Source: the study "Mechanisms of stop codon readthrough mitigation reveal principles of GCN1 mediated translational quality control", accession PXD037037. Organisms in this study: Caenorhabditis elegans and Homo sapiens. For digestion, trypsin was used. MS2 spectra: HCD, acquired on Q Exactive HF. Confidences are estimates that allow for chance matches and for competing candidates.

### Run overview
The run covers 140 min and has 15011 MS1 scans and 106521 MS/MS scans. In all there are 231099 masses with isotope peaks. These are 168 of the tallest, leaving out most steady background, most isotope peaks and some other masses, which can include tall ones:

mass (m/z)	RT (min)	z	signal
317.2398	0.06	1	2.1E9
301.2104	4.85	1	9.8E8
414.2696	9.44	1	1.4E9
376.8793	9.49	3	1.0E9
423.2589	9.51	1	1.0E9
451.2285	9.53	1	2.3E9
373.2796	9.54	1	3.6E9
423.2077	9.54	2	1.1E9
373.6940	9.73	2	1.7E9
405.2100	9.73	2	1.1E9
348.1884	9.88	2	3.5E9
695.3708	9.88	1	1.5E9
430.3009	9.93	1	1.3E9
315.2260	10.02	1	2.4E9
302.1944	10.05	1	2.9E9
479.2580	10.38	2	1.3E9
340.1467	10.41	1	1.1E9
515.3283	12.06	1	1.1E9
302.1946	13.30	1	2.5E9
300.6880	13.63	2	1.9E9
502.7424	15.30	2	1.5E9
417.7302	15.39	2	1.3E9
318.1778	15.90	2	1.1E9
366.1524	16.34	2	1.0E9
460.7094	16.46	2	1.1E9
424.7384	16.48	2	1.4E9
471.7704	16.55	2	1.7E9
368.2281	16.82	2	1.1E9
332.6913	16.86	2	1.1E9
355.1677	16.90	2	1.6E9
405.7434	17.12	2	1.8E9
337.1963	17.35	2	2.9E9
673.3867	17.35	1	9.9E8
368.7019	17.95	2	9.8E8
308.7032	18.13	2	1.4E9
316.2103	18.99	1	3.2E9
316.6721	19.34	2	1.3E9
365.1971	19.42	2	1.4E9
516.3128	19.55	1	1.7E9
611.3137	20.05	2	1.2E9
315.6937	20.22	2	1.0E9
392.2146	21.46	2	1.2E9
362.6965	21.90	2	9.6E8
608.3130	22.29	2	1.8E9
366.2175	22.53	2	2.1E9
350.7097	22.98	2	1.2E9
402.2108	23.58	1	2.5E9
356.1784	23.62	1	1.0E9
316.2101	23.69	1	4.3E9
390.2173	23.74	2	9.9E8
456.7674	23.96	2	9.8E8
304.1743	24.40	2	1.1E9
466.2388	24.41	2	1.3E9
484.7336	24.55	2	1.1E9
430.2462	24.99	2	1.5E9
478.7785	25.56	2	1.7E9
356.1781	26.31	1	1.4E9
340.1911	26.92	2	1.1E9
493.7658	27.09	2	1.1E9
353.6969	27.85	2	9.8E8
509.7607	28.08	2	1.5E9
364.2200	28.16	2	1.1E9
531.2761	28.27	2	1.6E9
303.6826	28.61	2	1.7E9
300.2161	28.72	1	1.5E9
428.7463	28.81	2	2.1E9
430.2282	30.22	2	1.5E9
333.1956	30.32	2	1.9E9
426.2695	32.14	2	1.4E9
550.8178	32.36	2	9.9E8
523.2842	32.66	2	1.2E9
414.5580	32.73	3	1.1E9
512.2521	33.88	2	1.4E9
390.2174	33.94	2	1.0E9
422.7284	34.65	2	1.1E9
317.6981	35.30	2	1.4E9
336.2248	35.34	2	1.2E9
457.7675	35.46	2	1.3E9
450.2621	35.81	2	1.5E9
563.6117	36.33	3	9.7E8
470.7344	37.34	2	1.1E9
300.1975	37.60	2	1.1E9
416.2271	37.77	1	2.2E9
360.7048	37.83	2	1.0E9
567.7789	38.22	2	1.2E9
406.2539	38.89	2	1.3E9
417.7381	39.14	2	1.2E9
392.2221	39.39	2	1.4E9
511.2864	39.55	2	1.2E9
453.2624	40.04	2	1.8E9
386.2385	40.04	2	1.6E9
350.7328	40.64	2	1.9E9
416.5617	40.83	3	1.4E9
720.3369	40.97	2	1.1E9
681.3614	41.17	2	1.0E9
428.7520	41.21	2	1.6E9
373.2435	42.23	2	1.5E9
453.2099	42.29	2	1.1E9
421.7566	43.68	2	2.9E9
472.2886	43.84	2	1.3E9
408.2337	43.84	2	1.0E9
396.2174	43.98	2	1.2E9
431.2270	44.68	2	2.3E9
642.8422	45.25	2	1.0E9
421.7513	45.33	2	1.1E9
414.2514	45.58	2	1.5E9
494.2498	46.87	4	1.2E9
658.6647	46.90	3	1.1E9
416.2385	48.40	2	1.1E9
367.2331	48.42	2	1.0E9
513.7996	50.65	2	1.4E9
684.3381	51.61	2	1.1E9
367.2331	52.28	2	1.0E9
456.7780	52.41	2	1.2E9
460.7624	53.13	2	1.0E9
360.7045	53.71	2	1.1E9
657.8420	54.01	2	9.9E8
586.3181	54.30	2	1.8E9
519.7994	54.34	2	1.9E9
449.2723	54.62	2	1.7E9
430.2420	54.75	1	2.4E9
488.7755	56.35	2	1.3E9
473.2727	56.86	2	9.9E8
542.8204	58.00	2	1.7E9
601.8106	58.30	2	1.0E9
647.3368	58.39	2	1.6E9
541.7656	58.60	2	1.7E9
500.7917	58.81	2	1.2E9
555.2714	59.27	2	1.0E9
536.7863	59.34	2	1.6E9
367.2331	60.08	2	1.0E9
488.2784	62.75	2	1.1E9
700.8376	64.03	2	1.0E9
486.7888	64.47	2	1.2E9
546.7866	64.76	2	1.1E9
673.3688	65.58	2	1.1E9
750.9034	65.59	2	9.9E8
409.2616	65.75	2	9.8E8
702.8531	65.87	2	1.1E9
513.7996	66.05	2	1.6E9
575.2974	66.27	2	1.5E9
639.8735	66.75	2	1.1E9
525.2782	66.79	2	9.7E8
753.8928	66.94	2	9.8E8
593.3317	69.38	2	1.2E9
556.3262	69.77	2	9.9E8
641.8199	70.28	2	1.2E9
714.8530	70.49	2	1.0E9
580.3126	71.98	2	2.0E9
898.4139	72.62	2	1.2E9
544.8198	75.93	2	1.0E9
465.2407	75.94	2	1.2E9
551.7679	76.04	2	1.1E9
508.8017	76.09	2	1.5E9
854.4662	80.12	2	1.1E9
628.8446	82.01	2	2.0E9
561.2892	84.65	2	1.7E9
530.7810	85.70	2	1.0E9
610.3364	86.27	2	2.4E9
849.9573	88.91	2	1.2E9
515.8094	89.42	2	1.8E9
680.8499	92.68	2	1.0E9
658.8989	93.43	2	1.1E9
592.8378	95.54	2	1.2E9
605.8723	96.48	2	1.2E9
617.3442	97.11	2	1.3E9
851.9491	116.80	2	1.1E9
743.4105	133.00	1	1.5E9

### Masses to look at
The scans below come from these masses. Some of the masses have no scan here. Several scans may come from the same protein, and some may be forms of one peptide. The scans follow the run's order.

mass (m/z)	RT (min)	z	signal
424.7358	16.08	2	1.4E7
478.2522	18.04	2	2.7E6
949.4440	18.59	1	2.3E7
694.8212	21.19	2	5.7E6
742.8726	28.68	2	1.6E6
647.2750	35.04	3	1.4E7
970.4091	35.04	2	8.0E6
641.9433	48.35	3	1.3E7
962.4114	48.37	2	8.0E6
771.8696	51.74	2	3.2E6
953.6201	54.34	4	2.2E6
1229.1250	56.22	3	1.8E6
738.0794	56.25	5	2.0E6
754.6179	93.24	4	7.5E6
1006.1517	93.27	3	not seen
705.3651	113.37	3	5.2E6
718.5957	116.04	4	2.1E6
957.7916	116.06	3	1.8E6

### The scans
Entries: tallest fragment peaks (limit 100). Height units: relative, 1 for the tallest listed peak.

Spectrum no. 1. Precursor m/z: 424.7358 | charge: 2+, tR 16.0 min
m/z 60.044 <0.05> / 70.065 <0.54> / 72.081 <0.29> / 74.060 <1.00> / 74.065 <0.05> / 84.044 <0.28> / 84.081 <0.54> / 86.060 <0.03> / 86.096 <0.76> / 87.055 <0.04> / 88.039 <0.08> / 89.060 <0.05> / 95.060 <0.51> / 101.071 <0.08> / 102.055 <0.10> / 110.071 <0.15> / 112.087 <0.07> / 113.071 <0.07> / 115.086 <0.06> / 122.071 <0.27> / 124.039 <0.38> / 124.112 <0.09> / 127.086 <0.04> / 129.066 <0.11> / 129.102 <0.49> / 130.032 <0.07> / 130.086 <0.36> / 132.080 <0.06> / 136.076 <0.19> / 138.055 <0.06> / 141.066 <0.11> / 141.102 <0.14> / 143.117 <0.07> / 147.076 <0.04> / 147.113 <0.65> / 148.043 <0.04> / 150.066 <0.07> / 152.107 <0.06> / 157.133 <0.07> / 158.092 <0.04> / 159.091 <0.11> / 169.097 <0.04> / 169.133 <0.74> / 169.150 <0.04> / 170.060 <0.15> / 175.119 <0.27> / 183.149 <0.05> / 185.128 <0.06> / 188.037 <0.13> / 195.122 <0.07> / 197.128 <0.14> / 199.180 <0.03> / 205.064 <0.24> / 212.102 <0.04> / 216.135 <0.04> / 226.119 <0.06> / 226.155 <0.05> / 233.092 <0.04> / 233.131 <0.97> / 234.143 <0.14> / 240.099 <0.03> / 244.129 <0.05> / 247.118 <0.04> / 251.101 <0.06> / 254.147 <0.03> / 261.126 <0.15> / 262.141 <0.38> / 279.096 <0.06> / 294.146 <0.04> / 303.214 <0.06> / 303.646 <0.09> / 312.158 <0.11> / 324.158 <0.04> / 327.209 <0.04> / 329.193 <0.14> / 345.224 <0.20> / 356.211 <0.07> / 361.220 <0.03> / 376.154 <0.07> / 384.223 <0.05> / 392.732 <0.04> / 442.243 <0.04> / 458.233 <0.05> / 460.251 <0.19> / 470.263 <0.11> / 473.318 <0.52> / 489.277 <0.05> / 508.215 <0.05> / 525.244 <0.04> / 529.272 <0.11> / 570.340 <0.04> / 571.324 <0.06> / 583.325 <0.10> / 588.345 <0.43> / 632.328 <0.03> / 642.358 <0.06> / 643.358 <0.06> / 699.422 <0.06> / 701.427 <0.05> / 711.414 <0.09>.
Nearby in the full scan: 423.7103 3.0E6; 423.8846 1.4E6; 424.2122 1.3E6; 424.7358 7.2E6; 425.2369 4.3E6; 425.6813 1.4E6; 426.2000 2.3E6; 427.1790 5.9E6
Likeliest peptide: M[Oxidation]LDGLRK
Conf.: near certain, 98%
Explained peaks: {"147.113": "y1", "303.214": "y2", "473.318": "y4", "588.345": "y5", "701.427": "y6", "261.126": "b2", "376.154": "b3", "129.102": "y1-H2O", "130.086": "y1-NH3", "570.340": "y5-H2O", "571.324": "y5-NH3", "197.128": "b2-CH4SO", "233.131": "a2", "442.243": "DGLR internal", "84.081": "immonium K-NH3", "86.096": "immonium L/I", "88.039": "immonium D", "112.087": "immonium R-NH3"}

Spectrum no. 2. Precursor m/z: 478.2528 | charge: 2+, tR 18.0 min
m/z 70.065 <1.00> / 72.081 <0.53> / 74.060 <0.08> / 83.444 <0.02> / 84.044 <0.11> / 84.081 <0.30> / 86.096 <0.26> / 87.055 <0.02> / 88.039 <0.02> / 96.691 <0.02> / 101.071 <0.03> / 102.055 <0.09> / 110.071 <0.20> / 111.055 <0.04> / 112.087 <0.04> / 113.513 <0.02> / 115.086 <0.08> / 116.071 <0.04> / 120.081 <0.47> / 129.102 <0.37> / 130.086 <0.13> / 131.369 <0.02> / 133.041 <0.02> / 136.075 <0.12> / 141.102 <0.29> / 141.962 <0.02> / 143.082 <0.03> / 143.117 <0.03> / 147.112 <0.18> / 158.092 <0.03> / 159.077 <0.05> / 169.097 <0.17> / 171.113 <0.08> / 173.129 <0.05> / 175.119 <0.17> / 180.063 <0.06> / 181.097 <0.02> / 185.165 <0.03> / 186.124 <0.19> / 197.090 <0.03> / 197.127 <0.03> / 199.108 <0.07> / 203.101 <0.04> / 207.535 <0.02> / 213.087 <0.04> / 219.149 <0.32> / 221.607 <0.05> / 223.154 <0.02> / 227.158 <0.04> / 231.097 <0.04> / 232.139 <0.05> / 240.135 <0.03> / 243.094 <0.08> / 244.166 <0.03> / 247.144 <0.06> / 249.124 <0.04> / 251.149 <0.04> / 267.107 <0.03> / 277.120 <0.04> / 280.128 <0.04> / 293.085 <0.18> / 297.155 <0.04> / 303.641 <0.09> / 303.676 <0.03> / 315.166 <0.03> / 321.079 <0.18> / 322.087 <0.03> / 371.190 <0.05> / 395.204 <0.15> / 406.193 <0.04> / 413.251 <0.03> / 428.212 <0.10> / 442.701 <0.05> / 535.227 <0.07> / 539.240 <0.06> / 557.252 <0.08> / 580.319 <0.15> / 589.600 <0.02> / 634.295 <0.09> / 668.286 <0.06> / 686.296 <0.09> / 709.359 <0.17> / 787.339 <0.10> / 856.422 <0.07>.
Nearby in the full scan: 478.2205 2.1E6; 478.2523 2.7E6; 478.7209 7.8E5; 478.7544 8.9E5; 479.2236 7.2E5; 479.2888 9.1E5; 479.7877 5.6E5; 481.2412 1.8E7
Likeliest peptide: VFEK[Carbamidomethyl]YGR
Conf.: likely, 75%
Other possibilities: another sequence or form (long shot, 25%)
Explained peaks: {"175.119": "y1", "232.139": "y2", "395.204": "y3", "580.319": "y4", "709.359": "y5", "856.422": "y6", "247.144": "b2", "158.092": "y1-NH3", "219.149": "a2", "72.081": "immonium V", "84.044": "immonium E-H2O", "102.055": "immonium E", "112.087": "immonium R-NH3", "120.081": "immonium F", "136.075": "immonium Y"}

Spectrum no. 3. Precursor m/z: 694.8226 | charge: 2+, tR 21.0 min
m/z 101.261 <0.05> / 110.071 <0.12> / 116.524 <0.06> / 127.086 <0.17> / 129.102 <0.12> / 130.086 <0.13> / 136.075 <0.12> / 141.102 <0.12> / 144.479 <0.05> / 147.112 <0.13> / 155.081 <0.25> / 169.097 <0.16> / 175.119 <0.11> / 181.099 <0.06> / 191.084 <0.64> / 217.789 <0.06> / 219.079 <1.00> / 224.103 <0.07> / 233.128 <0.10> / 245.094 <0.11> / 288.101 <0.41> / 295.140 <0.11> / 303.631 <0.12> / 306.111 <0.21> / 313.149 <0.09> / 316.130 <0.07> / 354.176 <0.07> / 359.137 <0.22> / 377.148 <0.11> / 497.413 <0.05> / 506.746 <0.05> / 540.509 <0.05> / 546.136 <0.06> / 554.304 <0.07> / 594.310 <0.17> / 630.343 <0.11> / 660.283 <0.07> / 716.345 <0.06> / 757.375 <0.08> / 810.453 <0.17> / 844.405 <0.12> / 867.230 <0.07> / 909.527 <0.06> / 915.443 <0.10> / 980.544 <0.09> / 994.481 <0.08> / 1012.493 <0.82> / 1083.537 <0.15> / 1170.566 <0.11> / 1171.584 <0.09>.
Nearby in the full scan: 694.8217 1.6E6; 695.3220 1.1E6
Likeliest peptide: M[Oxidation]ASAPASYGSTTTK
Conf.: near certain, 99%
Explained peaks: {"147.112": "y1", "594.310": "y6", "757.375": "y7", "844.405": "y8", "915.443": "y9", "1012.493": "y10", "506.746": "y10(2+)", "1083.537": "y11", "1170.566": "y12", "219.079": "b2", "306.111": "b3", "377.148": "b4", "129.102": "y1-H2O", "130.086": "y1-NH3", "994.481": "y10-H2O", "155.081": "b2-CH4SO", "288.101": "b3-H2O", "313.149": "b4-CH4SO", "359.137": "b4-H2O", "191.084": "a2", "141.102": "AP-CO internal", "169.097": "AP internal", "136.075": "immonium Y"}

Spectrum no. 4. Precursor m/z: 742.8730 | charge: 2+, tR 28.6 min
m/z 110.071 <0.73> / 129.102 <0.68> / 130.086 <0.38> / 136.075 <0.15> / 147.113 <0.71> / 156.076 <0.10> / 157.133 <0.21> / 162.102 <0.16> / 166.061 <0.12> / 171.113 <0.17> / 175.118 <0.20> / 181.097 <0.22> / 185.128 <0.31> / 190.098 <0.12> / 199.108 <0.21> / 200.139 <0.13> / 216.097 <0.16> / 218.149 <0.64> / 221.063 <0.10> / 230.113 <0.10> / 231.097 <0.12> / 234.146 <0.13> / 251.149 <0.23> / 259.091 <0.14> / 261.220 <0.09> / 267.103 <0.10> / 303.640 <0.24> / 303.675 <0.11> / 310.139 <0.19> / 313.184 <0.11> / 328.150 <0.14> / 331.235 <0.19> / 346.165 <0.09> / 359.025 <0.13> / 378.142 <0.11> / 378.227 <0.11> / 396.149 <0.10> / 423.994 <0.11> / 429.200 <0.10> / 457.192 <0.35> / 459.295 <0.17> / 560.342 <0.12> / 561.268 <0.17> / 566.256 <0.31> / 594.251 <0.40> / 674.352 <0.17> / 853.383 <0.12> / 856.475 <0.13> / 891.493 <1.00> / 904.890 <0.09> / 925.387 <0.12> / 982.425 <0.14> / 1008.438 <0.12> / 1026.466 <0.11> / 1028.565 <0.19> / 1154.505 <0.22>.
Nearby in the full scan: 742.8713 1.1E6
Likeliest peptide: PTEEHPAYTQIAK
Conf.: near certain, 99%
Explained peaks: {"147.113": "y1", "218.149": "y2", "331.235": "y3", "459.295": "y4", "560.342": "y5", "891.493": "y8", "1028.565": "y9", "199.108": "b2", "328.150": "b3", "457.192": "b4", "594.251": "b5", "925.387": "b8", "1026.466": "b9", "1154.505": "b10", "129.102": "y1-H2O", "130.086": "y1-NH3", "200.139": "y2-H2O", "181.097": "b2-H2O", "310.139": "b3-H2O", "1008.438": "b9-H2O", "171.113": "a2", "429.200": "a4", "566.256": "a5", "157.133": "IA-CO internal", "185.128": "IA internal", "230.113": "TQ internal", "231.097": "TE internal", "259.091": "EE internal", "378.142": "EEH-H2O internal", "396.149": "EEH internal", "561.268": "PAYTQ internal", "674.352": "PAYTQI internal", "110.071": "immonium H", "136.075": "immonium Y"}

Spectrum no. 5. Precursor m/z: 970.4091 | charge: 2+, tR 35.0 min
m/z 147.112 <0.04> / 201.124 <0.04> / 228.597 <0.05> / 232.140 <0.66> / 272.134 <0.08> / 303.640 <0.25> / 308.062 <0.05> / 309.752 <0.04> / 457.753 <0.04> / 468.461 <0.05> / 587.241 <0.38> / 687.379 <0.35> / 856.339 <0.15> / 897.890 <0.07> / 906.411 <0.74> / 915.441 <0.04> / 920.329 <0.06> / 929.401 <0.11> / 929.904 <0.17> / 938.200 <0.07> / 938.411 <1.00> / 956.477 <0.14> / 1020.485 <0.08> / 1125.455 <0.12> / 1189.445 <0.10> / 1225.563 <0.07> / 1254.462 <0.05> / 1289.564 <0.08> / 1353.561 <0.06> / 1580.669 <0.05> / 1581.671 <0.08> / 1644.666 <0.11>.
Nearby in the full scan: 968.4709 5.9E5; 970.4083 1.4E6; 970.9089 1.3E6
Likeliest peptide: RDAEDAM[Oxidation]DAM[Oxidation]DGAVLDGR
Conf.: very likely, 90%
Explained peaks: {"232.140": "y2", "687.379": "y7", "1020.485": "y10", "1353.561": "y13", "272.134": "b2", "587.241": "b5", "920.329": "b8", "956.477": "y10-CH4SO", "856.339": "b8-CH4SO", "1189.445": "b11-CH4SO", "938.411": "p-CH4SO(2+)"}

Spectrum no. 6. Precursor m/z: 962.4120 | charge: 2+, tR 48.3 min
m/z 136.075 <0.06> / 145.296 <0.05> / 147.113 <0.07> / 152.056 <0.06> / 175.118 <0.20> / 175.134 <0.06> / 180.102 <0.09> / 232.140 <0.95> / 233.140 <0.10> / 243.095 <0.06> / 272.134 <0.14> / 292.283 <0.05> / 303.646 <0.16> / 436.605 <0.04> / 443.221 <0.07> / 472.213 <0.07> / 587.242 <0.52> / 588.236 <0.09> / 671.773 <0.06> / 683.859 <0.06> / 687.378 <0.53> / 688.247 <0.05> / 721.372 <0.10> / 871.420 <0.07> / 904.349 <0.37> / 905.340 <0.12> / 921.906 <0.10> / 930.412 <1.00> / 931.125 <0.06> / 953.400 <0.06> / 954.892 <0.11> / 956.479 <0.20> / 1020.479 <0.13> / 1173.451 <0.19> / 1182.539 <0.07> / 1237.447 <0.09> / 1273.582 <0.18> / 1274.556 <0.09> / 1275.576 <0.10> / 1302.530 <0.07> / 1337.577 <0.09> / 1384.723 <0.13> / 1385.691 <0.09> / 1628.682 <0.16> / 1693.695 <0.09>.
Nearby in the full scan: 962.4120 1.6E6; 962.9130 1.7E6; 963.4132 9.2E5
Against scan 5, the neutral mass is about 15.99 Da lighter. The peaks in common include scan 5's b2, b5, y2, y7 and y10. Moved by the same mass: scan 5's b8 to 904.349, y13 to 1337.577.
Likeliest peptide: RDAEDAMDAM[Oxidation]DGAVLDGR
Conf.: very likely, 90%
Explained peaks: {"175.118": "y1", "232.140": "y2", "687.378": "y7", "1020.479": "y10", "1337.577": "y13", "272.134": "b2", "472.213": "b4", "587.242": "b5", "904.349": "b8", "1237.447": "b11", "443.221": "y4-NH3", "956.479": "y10-CH4SO", "1273.582": "y13-CH4SO", "1173.451": "b11-CH4SO", "1628.682": "b16-CH4SO", "930.412": "p-CH4SO(2+)", "953.400": "p-H2O(2+)"}

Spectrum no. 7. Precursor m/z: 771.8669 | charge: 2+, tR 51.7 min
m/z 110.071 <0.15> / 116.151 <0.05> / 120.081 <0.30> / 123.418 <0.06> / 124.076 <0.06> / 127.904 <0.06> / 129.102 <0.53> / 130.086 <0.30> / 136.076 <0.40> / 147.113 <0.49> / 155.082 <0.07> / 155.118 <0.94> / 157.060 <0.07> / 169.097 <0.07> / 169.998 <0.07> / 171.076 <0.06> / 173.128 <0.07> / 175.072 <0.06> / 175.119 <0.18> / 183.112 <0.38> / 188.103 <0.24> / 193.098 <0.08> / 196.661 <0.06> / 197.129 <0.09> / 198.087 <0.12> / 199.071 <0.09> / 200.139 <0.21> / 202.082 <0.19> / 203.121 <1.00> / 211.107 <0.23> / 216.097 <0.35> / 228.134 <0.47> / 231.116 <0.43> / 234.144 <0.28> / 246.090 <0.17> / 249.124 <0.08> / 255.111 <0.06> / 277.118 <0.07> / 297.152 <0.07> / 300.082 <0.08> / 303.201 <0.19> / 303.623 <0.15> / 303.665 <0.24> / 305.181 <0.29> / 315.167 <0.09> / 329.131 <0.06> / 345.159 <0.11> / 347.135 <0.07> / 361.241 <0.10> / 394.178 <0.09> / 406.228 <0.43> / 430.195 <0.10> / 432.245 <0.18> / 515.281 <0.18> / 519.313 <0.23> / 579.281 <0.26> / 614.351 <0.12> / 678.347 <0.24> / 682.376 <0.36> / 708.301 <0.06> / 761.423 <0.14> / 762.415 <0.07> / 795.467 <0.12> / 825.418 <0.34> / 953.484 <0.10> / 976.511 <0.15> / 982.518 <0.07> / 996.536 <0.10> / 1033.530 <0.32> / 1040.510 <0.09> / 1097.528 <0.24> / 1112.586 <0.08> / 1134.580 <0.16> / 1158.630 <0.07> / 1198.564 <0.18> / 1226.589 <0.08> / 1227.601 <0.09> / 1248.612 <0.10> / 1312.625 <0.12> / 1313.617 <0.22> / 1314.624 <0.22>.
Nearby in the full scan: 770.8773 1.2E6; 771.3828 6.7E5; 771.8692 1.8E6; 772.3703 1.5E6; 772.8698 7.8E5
Likeliest peptide: VMNTGSQFVM[Oxidation]EGVK
Conf.: near certain, 99%
Explained peaks: {"147.113": "y1", "303.201": "y3", "432.245": "y4", "579.281": "y5", "678.347": "y6", "825.418": "y7", "953.484": "y8", "1040.510": "y9", "1097.528": "y10", "1198.564": "y11", "1312.625": "y12", "231.116": "b2", "345.159": "b3", "129.102": "y1-H2O", "130.086": "y1-NH3", "515.281": "y5-CH4SO", "614.351": "y6-CH4SO", "761.423": "y7-CH4SO", "976.511": "y9-CH4SO", "1033.530": "y10-CH4SO", "1134.580": "y11-CH4SO", "203.121": "a2", "347.135": "MNT internal", "394.178": "FVM[Oxidation] internal", "120.081": "immonium F"}
Probable co-eluting peptide: INSDDSNLYLTASK/2 at m/z 770.88, with b2 228.134, y2 234.144, y3 305.181, b3 315.167, y4 406.228, b4 430.195, y5 519.313, y6 682.376, y9 996.536, y11 1226.589, y12 1313.617

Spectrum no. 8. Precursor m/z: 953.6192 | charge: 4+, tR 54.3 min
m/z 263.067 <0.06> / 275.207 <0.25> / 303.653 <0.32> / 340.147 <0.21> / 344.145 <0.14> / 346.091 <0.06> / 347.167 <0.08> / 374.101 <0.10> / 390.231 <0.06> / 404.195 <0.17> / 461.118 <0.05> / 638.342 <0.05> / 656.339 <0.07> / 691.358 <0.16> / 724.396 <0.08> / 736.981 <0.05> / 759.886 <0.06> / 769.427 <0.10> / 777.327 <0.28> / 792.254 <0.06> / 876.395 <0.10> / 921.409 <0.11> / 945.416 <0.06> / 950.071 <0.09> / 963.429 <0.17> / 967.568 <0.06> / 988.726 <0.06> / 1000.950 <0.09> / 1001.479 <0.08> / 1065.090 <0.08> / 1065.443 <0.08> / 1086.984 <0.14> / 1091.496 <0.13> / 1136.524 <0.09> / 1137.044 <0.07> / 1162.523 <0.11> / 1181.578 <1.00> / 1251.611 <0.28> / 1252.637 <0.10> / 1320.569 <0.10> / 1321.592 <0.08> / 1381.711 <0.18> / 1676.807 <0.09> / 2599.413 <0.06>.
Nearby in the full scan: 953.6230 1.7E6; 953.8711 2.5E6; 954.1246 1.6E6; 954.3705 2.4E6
Likeliest peptide: DLDEM[Oxidation]DDDDDDDDVGDHDDDHPGMEVVLHEDKK
Conf.: very likely, 90%
Explained peaks: {"275.207": "y2", "390.231": "y3", "656.339": "y5", "769.427": "y6", "967.568": "y8", "1381.711": "y12", "691.358": "y12(2+)", "759.886": "y13(2+)", "1000.950": "y17(2+)", "1086.984": "y19(2+)", "1136.524": "y20(2+)", "344.145": "b3"}

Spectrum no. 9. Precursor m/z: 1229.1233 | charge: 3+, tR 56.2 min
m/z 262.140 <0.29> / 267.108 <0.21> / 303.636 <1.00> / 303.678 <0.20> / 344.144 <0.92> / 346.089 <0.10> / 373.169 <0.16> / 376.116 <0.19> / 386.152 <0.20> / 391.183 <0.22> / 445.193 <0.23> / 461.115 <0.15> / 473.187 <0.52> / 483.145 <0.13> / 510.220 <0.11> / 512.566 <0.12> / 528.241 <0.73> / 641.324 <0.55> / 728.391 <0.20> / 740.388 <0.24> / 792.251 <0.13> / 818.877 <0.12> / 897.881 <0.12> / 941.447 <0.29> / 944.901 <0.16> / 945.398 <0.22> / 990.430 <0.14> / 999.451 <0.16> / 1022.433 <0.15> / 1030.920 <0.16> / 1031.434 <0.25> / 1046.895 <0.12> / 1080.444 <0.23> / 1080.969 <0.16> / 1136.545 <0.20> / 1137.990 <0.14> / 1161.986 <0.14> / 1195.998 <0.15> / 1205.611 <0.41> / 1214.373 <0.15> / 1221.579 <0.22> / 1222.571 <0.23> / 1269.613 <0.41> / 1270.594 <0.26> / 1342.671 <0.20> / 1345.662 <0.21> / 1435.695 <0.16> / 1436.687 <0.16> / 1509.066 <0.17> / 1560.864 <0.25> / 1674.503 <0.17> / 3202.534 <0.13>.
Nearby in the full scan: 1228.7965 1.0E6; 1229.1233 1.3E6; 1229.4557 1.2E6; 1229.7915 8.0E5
Likeliest peptide: DLDEMDDDDDDDDVGDHDDDHPGM[Oxidation]EVVLHEDK selected as M+2
Conf.: very likely, 90%
Explained peaks: {"262.140": "y2", "391.183": "y3", "528.241": "y4", "641.324": "y5", "740.388": "y6", "1269.613": "y11", "818.877": "y14(2+)", "944.901": "y16(2+)", "1030.920": "y18(2+)", "1137.990": "y20(2+)", "344.144": "b3", "473.187": "b4", "373.169": "y3-H2O", "1205.611": "y11-CH4SO", "1342.671": "y12-CH4SO", "1022.433": "y18-NH3(2+)", "445.193": "a4", "346.089": "DDD internal", "376.116": "DEM internal", "461.115": "DDDD internal", "483.145": "DHDD internal", "945.398": "y16(2+)+i"}

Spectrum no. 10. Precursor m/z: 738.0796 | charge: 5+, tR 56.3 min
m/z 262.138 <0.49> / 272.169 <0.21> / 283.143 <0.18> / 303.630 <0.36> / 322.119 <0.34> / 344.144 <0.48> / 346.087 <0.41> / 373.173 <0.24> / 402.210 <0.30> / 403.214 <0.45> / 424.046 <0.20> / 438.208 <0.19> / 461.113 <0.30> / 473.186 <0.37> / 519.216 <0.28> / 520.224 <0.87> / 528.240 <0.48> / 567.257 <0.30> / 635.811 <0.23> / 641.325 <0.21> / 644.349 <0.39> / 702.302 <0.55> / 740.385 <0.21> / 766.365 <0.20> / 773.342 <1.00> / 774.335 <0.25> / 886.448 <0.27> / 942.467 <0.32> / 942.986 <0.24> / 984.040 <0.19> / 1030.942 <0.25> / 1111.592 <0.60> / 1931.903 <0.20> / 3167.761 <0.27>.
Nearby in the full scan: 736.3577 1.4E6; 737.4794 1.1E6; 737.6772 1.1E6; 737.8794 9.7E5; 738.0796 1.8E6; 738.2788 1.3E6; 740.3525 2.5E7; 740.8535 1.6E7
Likeliest peptide: DLDEMDDDDDDDDVGDHDDDHPGM[Oxidation]EVVLHEDK selected as M+3
Conf.: toss-up, 55%
Other possibilities: another sequence or form (toss-up, 45%)
Explained peaks: {"262.138": "y2", "528.240": "y4", "641.325": "y5", "740.385": "y6", "1030.942": "y18(2+)", "344.144": "b3", "473.186": "b4", "373.173": "y3-H2O", "346.087": "DDD internal", "461.113": "DDDD internal"}

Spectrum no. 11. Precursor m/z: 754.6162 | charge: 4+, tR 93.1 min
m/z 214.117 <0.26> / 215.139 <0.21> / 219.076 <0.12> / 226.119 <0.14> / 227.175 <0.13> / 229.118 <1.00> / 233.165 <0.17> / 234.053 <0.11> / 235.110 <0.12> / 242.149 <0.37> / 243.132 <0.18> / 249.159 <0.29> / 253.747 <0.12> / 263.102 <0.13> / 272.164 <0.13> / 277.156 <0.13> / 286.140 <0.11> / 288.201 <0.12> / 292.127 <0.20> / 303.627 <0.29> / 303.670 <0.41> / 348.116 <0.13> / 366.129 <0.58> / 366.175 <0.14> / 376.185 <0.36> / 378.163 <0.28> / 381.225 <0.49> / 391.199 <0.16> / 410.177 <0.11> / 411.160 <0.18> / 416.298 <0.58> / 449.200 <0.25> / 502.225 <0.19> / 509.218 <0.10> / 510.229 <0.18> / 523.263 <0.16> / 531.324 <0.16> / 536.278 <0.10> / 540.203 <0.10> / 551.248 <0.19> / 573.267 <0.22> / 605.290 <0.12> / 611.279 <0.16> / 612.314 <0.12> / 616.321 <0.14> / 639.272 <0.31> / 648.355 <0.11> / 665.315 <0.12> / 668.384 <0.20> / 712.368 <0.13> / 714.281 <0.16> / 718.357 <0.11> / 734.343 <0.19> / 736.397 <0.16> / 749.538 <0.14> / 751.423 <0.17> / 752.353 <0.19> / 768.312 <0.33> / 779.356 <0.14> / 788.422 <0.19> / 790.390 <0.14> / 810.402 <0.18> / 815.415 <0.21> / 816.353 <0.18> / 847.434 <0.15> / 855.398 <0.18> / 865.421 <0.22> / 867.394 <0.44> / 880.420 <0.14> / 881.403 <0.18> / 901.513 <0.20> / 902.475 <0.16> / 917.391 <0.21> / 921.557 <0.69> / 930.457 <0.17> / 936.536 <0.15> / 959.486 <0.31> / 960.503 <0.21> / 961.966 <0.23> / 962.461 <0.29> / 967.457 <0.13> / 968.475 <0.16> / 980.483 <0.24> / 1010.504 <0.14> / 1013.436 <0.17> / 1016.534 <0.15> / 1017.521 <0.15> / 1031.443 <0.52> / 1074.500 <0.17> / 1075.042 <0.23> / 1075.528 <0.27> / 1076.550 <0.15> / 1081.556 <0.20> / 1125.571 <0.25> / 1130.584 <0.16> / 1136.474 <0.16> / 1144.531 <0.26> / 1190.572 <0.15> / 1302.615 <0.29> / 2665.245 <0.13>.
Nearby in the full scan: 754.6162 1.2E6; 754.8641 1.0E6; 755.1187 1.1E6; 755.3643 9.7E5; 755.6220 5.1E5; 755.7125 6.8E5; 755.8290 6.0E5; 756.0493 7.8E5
Likeliest peptide: VEESGEHVILGTGELYLDC[Carbamidomethyl]VM[Oxidation]HDLRK
Conf.: very likely, 90%
Explained peaks: {"416.298": "y3", "531.324": "y4", "668.384": "y5", "815.415": "y6", "1074.500": "y8", "1302.615": "y10", "961.966": "y16(2+)", "1075.042": "y18(2+)", "229.118": "b2", "768.312": "b7", "867.394": "b8", "980.483": "b9", "751.423": "y6-CH4SO", "962.461": "b9-H2O", "1075.528": "b10-H2O", "366.175": "EHV internal", "411.160": "SGEH internal"}

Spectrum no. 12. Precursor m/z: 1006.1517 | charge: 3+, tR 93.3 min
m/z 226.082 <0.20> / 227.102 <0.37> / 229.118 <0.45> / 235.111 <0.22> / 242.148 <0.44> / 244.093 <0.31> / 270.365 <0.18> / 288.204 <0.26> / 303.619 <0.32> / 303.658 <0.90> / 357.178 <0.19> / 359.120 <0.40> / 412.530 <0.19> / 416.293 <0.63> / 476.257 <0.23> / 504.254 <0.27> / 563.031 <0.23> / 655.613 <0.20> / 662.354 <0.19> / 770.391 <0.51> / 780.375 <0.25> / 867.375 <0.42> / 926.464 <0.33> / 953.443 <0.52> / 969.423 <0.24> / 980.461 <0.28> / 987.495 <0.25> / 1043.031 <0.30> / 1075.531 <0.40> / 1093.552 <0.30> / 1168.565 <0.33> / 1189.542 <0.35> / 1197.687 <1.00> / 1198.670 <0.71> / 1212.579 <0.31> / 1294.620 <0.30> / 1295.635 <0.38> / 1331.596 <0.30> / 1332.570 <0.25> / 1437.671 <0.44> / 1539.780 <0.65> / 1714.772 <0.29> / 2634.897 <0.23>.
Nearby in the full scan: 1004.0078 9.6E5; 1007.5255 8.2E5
Likeliest peptide: VEESGEHVILGTGELYLDC[Carbamidomethyl]VM[Oxidation]HDLRK selected as M+1
Conf.: very likely, 90%
Explained peaks: {"416.293": "y3", "1189.542": "y9", "229.118": "b2", "867.375": "b8", "980.461": "b9", "1093.552": "b10", "1437.671": "b14", "953.443": "y16-NH3(2+)", "1075.531": "b10-H2O"}

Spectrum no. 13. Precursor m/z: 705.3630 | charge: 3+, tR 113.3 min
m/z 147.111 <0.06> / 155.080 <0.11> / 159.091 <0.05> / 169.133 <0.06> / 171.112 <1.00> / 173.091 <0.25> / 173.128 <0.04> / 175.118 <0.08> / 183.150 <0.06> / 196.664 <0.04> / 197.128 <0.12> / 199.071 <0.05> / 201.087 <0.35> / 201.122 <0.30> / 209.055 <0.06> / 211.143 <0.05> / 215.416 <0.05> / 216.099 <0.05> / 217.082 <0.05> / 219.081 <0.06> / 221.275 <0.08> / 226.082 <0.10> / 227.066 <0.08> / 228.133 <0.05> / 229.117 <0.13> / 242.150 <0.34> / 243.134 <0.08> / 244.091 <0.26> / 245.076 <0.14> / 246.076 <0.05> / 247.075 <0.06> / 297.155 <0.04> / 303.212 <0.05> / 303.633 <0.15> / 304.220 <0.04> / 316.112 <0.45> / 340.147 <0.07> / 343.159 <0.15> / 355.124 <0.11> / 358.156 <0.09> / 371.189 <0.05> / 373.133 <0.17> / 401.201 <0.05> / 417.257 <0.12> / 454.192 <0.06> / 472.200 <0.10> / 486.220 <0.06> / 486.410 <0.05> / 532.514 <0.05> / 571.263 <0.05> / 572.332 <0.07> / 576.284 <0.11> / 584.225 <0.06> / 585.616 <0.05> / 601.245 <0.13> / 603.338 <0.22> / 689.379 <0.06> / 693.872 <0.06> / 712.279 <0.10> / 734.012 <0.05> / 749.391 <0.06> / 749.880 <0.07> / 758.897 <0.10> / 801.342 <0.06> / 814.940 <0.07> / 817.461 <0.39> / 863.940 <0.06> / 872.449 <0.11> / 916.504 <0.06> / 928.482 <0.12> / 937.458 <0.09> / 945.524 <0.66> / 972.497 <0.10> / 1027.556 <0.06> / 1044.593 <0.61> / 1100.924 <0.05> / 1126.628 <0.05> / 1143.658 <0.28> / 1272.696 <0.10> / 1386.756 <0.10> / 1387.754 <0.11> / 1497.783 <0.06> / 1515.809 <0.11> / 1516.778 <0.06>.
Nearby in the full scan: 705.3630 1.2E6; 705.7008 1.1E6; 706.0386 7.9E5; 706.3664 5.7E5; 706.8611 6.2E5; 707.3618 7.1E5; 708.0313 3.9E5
Likeliest peptide: GLAEDIENEVVQITWNRK
Conf.: near certain, 99%
Explained peaks: {"147.111": "y1", "303.212": "y2", "417.257": "y3", "603.338": "y4", "817.461": "y6", "945.524": "y7", "1044.593": "y8", "1143.658": "y9", "572.332": "y9(2+)", "1272.696": "y10", "1386.756": "y11", "693.872": "y11(2+)", "1515.809": "y12", "814.940": "y13(2+)", "872.449": "y14(2+)", "972.497": "y16(2+)", "171.112": "b2", "242.150": "b3", "371.189": "b4", "486.220": "b5", "928.482": "y7-NH3", "1027.556": "y8-NH3", "1126.628": "y9-NH3", "1497.783": "y12-H2O", "749.391": "y12-H2O(2+)", "749.880": "y12-NH3(2+)", "863.940": "y14-NH3(2+)", "173.091": "AE-CO internal", "201.087": "AE internal", "201.122": "DI-CO internal", "216.099": "EN-CO internal", "217.082": "ED-CO internal", "226.082": "EN-H2O internal", "227.066": "ED-H2O internal", "228.133": "VQ internal", "229.117": "DI internal", "243.134": "IE internal", "244.091": "EN internal", "245.076": "ED internal", "316.112": "AED internal", "343.159": "NEV internal", "355.124": "ENE-H2O internal", "373.133": "ENE internal", "472.200": "DIEN internal", "159.091": "immonium W", "1387.754": "y11+i"}

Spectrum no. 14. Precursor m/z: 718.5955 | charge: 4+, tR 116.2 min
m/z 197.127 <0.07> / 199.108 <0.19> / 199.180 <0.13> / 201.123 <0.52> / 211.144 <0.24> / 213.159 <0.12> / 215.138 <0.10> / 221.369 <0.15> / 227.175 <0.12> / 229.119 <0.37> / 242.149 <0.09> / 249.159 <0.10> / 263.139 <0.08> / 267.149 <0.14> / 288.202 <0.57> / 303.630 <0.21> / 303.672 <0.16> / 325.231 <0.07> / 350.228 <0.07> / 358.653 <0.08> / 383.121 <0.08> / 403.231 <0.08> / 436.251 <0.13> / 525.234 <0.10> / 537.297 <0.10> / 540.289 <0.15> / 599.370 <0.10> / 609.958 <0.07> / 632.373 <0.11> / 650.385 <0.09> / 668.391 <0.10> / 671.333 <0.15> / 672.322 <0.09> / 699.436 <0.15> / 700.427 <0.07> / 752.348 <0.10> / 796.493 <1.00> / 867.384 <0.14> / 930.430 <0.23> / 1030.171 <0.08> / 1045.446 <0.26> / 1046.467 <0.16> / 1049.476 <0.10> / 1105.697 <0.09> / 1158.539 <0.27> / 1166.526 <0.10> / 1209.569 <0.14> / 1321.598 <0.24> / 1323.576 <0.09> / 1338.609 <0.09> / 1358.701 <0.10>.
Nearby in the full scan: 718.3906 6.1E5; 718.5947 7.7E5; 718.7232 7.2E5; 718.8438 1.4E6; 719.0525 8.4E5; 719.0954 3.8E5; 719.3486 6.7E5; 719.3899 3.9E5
Relative to scan 11, the neutral mass is about 144.08 Da lighter. The peaks in common include that scan's b2 and b8. Moved by the same mass: scan 11's y6 to 671.333 (y5 here), y8 to 930.430 (y7 here), y10 to 1158.539 (y9 here).
Likeliest peptide: VEESGEHVILGTGELYLDC[Carbamidomethyl]VMHDLR
Conf.: very likely, 90%
Explained peaks: {"288.202": "y2", "403.231": "y3", "540.289": "y4", "671.333": "y5", "930.430": "y7", "1045.446": "y8", "1158.539": "y9", "1321.598": "y10", "229.119": "b2", "867.384": "b8", "201.123": "a2"}

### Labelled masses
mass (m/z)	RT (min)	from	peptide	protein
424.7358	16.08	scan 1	M[Oxidation]LDGLRK	EFTUD2
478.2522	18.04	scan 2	VFEK[Carbamidomethyl]YGR (uncertain)	SRSF2 (or a close relative), if the peptide is right
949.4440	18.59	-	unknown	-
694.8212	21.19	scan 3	M[Oxidation]ASAPASYGSTTTK	SCFD1
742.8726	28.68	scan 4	PTEEHPAYTQIAK	SCAMP1
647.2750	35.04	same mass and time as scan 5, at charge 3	RDAEDAM[Oxidation]DAM[Oxidation]DGAVLDGR	SRSF2
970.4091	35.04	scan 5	RDAEDAM[Oxidation]DAM[Oxidation]DGAVLDGR	SRSF2
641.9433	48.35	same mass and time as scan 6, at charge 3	RDAEDAMDAM[Oxidation]DGAVLDGR	SRSF2
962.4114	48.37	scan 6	RDAEDAMDAM[Oxidation]DGAVLDGR	SRSF2
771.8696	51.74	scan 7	VMNTGSQFVM[Oxidation]EGVK	SCFD1
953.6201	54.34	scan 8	DLDEM[Oxidation]DDDDDDDDVGDHDDDHPGMEVVLHEDKK	EFTUD2
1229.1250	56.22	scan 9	DLDEMDDDDDDDDVGDHDDDHPGM[Oxidation]EVVLHEDK selected as M+2	EFTUD2
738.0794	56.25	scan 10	DLDEMDDDDDDDDVGDHDDDHPGM[Oxidation]EVVLHEDK selected as M+3 (uncertain)	EFTUD2, if the peptide is right
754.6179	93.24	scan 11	VEESGEHVILGTGELYLDC[Carbamidomethyl]VM[Oxidation]HDLRK	EFTUD2
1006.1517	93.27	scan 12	VEESGEHVILGTGELYLDC[Carbamidomethyl]VM[Oxidation]HDLRK selected as M+1	EFTUD2
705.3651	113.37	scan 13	GLAEDIENEVVQITWNRK	EFTUD2
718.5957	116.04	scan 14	VEESGEHVILGTGELYLDC[Carbamidomethyl]VMHDLR	EFTUD2
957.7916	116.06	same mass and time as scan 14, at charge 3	VEESGEHVILGTGELYLDC[Carbamidomethyl]VMHDLR	EFTUD2

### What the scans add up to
- Scans 1, 8, 9, 11, 12, 13 and 14: 6 peptides of 116 kDa U5 small nuclear ribonucleoprotein component (EFTUD2, Q15029, Homo sapiens). These scans cover residues 32-64, 603-609, 621-646 and 695-712 of its 972 residues. Scan 10 may belong here too.
- Scans 3 and 7: 2 peptides of Sec1 family domain-containing protein 1 (SCFD1, Q8WVM8, Homo sapiens). These scans cover residues 502-515 and 523-536 of its 642 residues.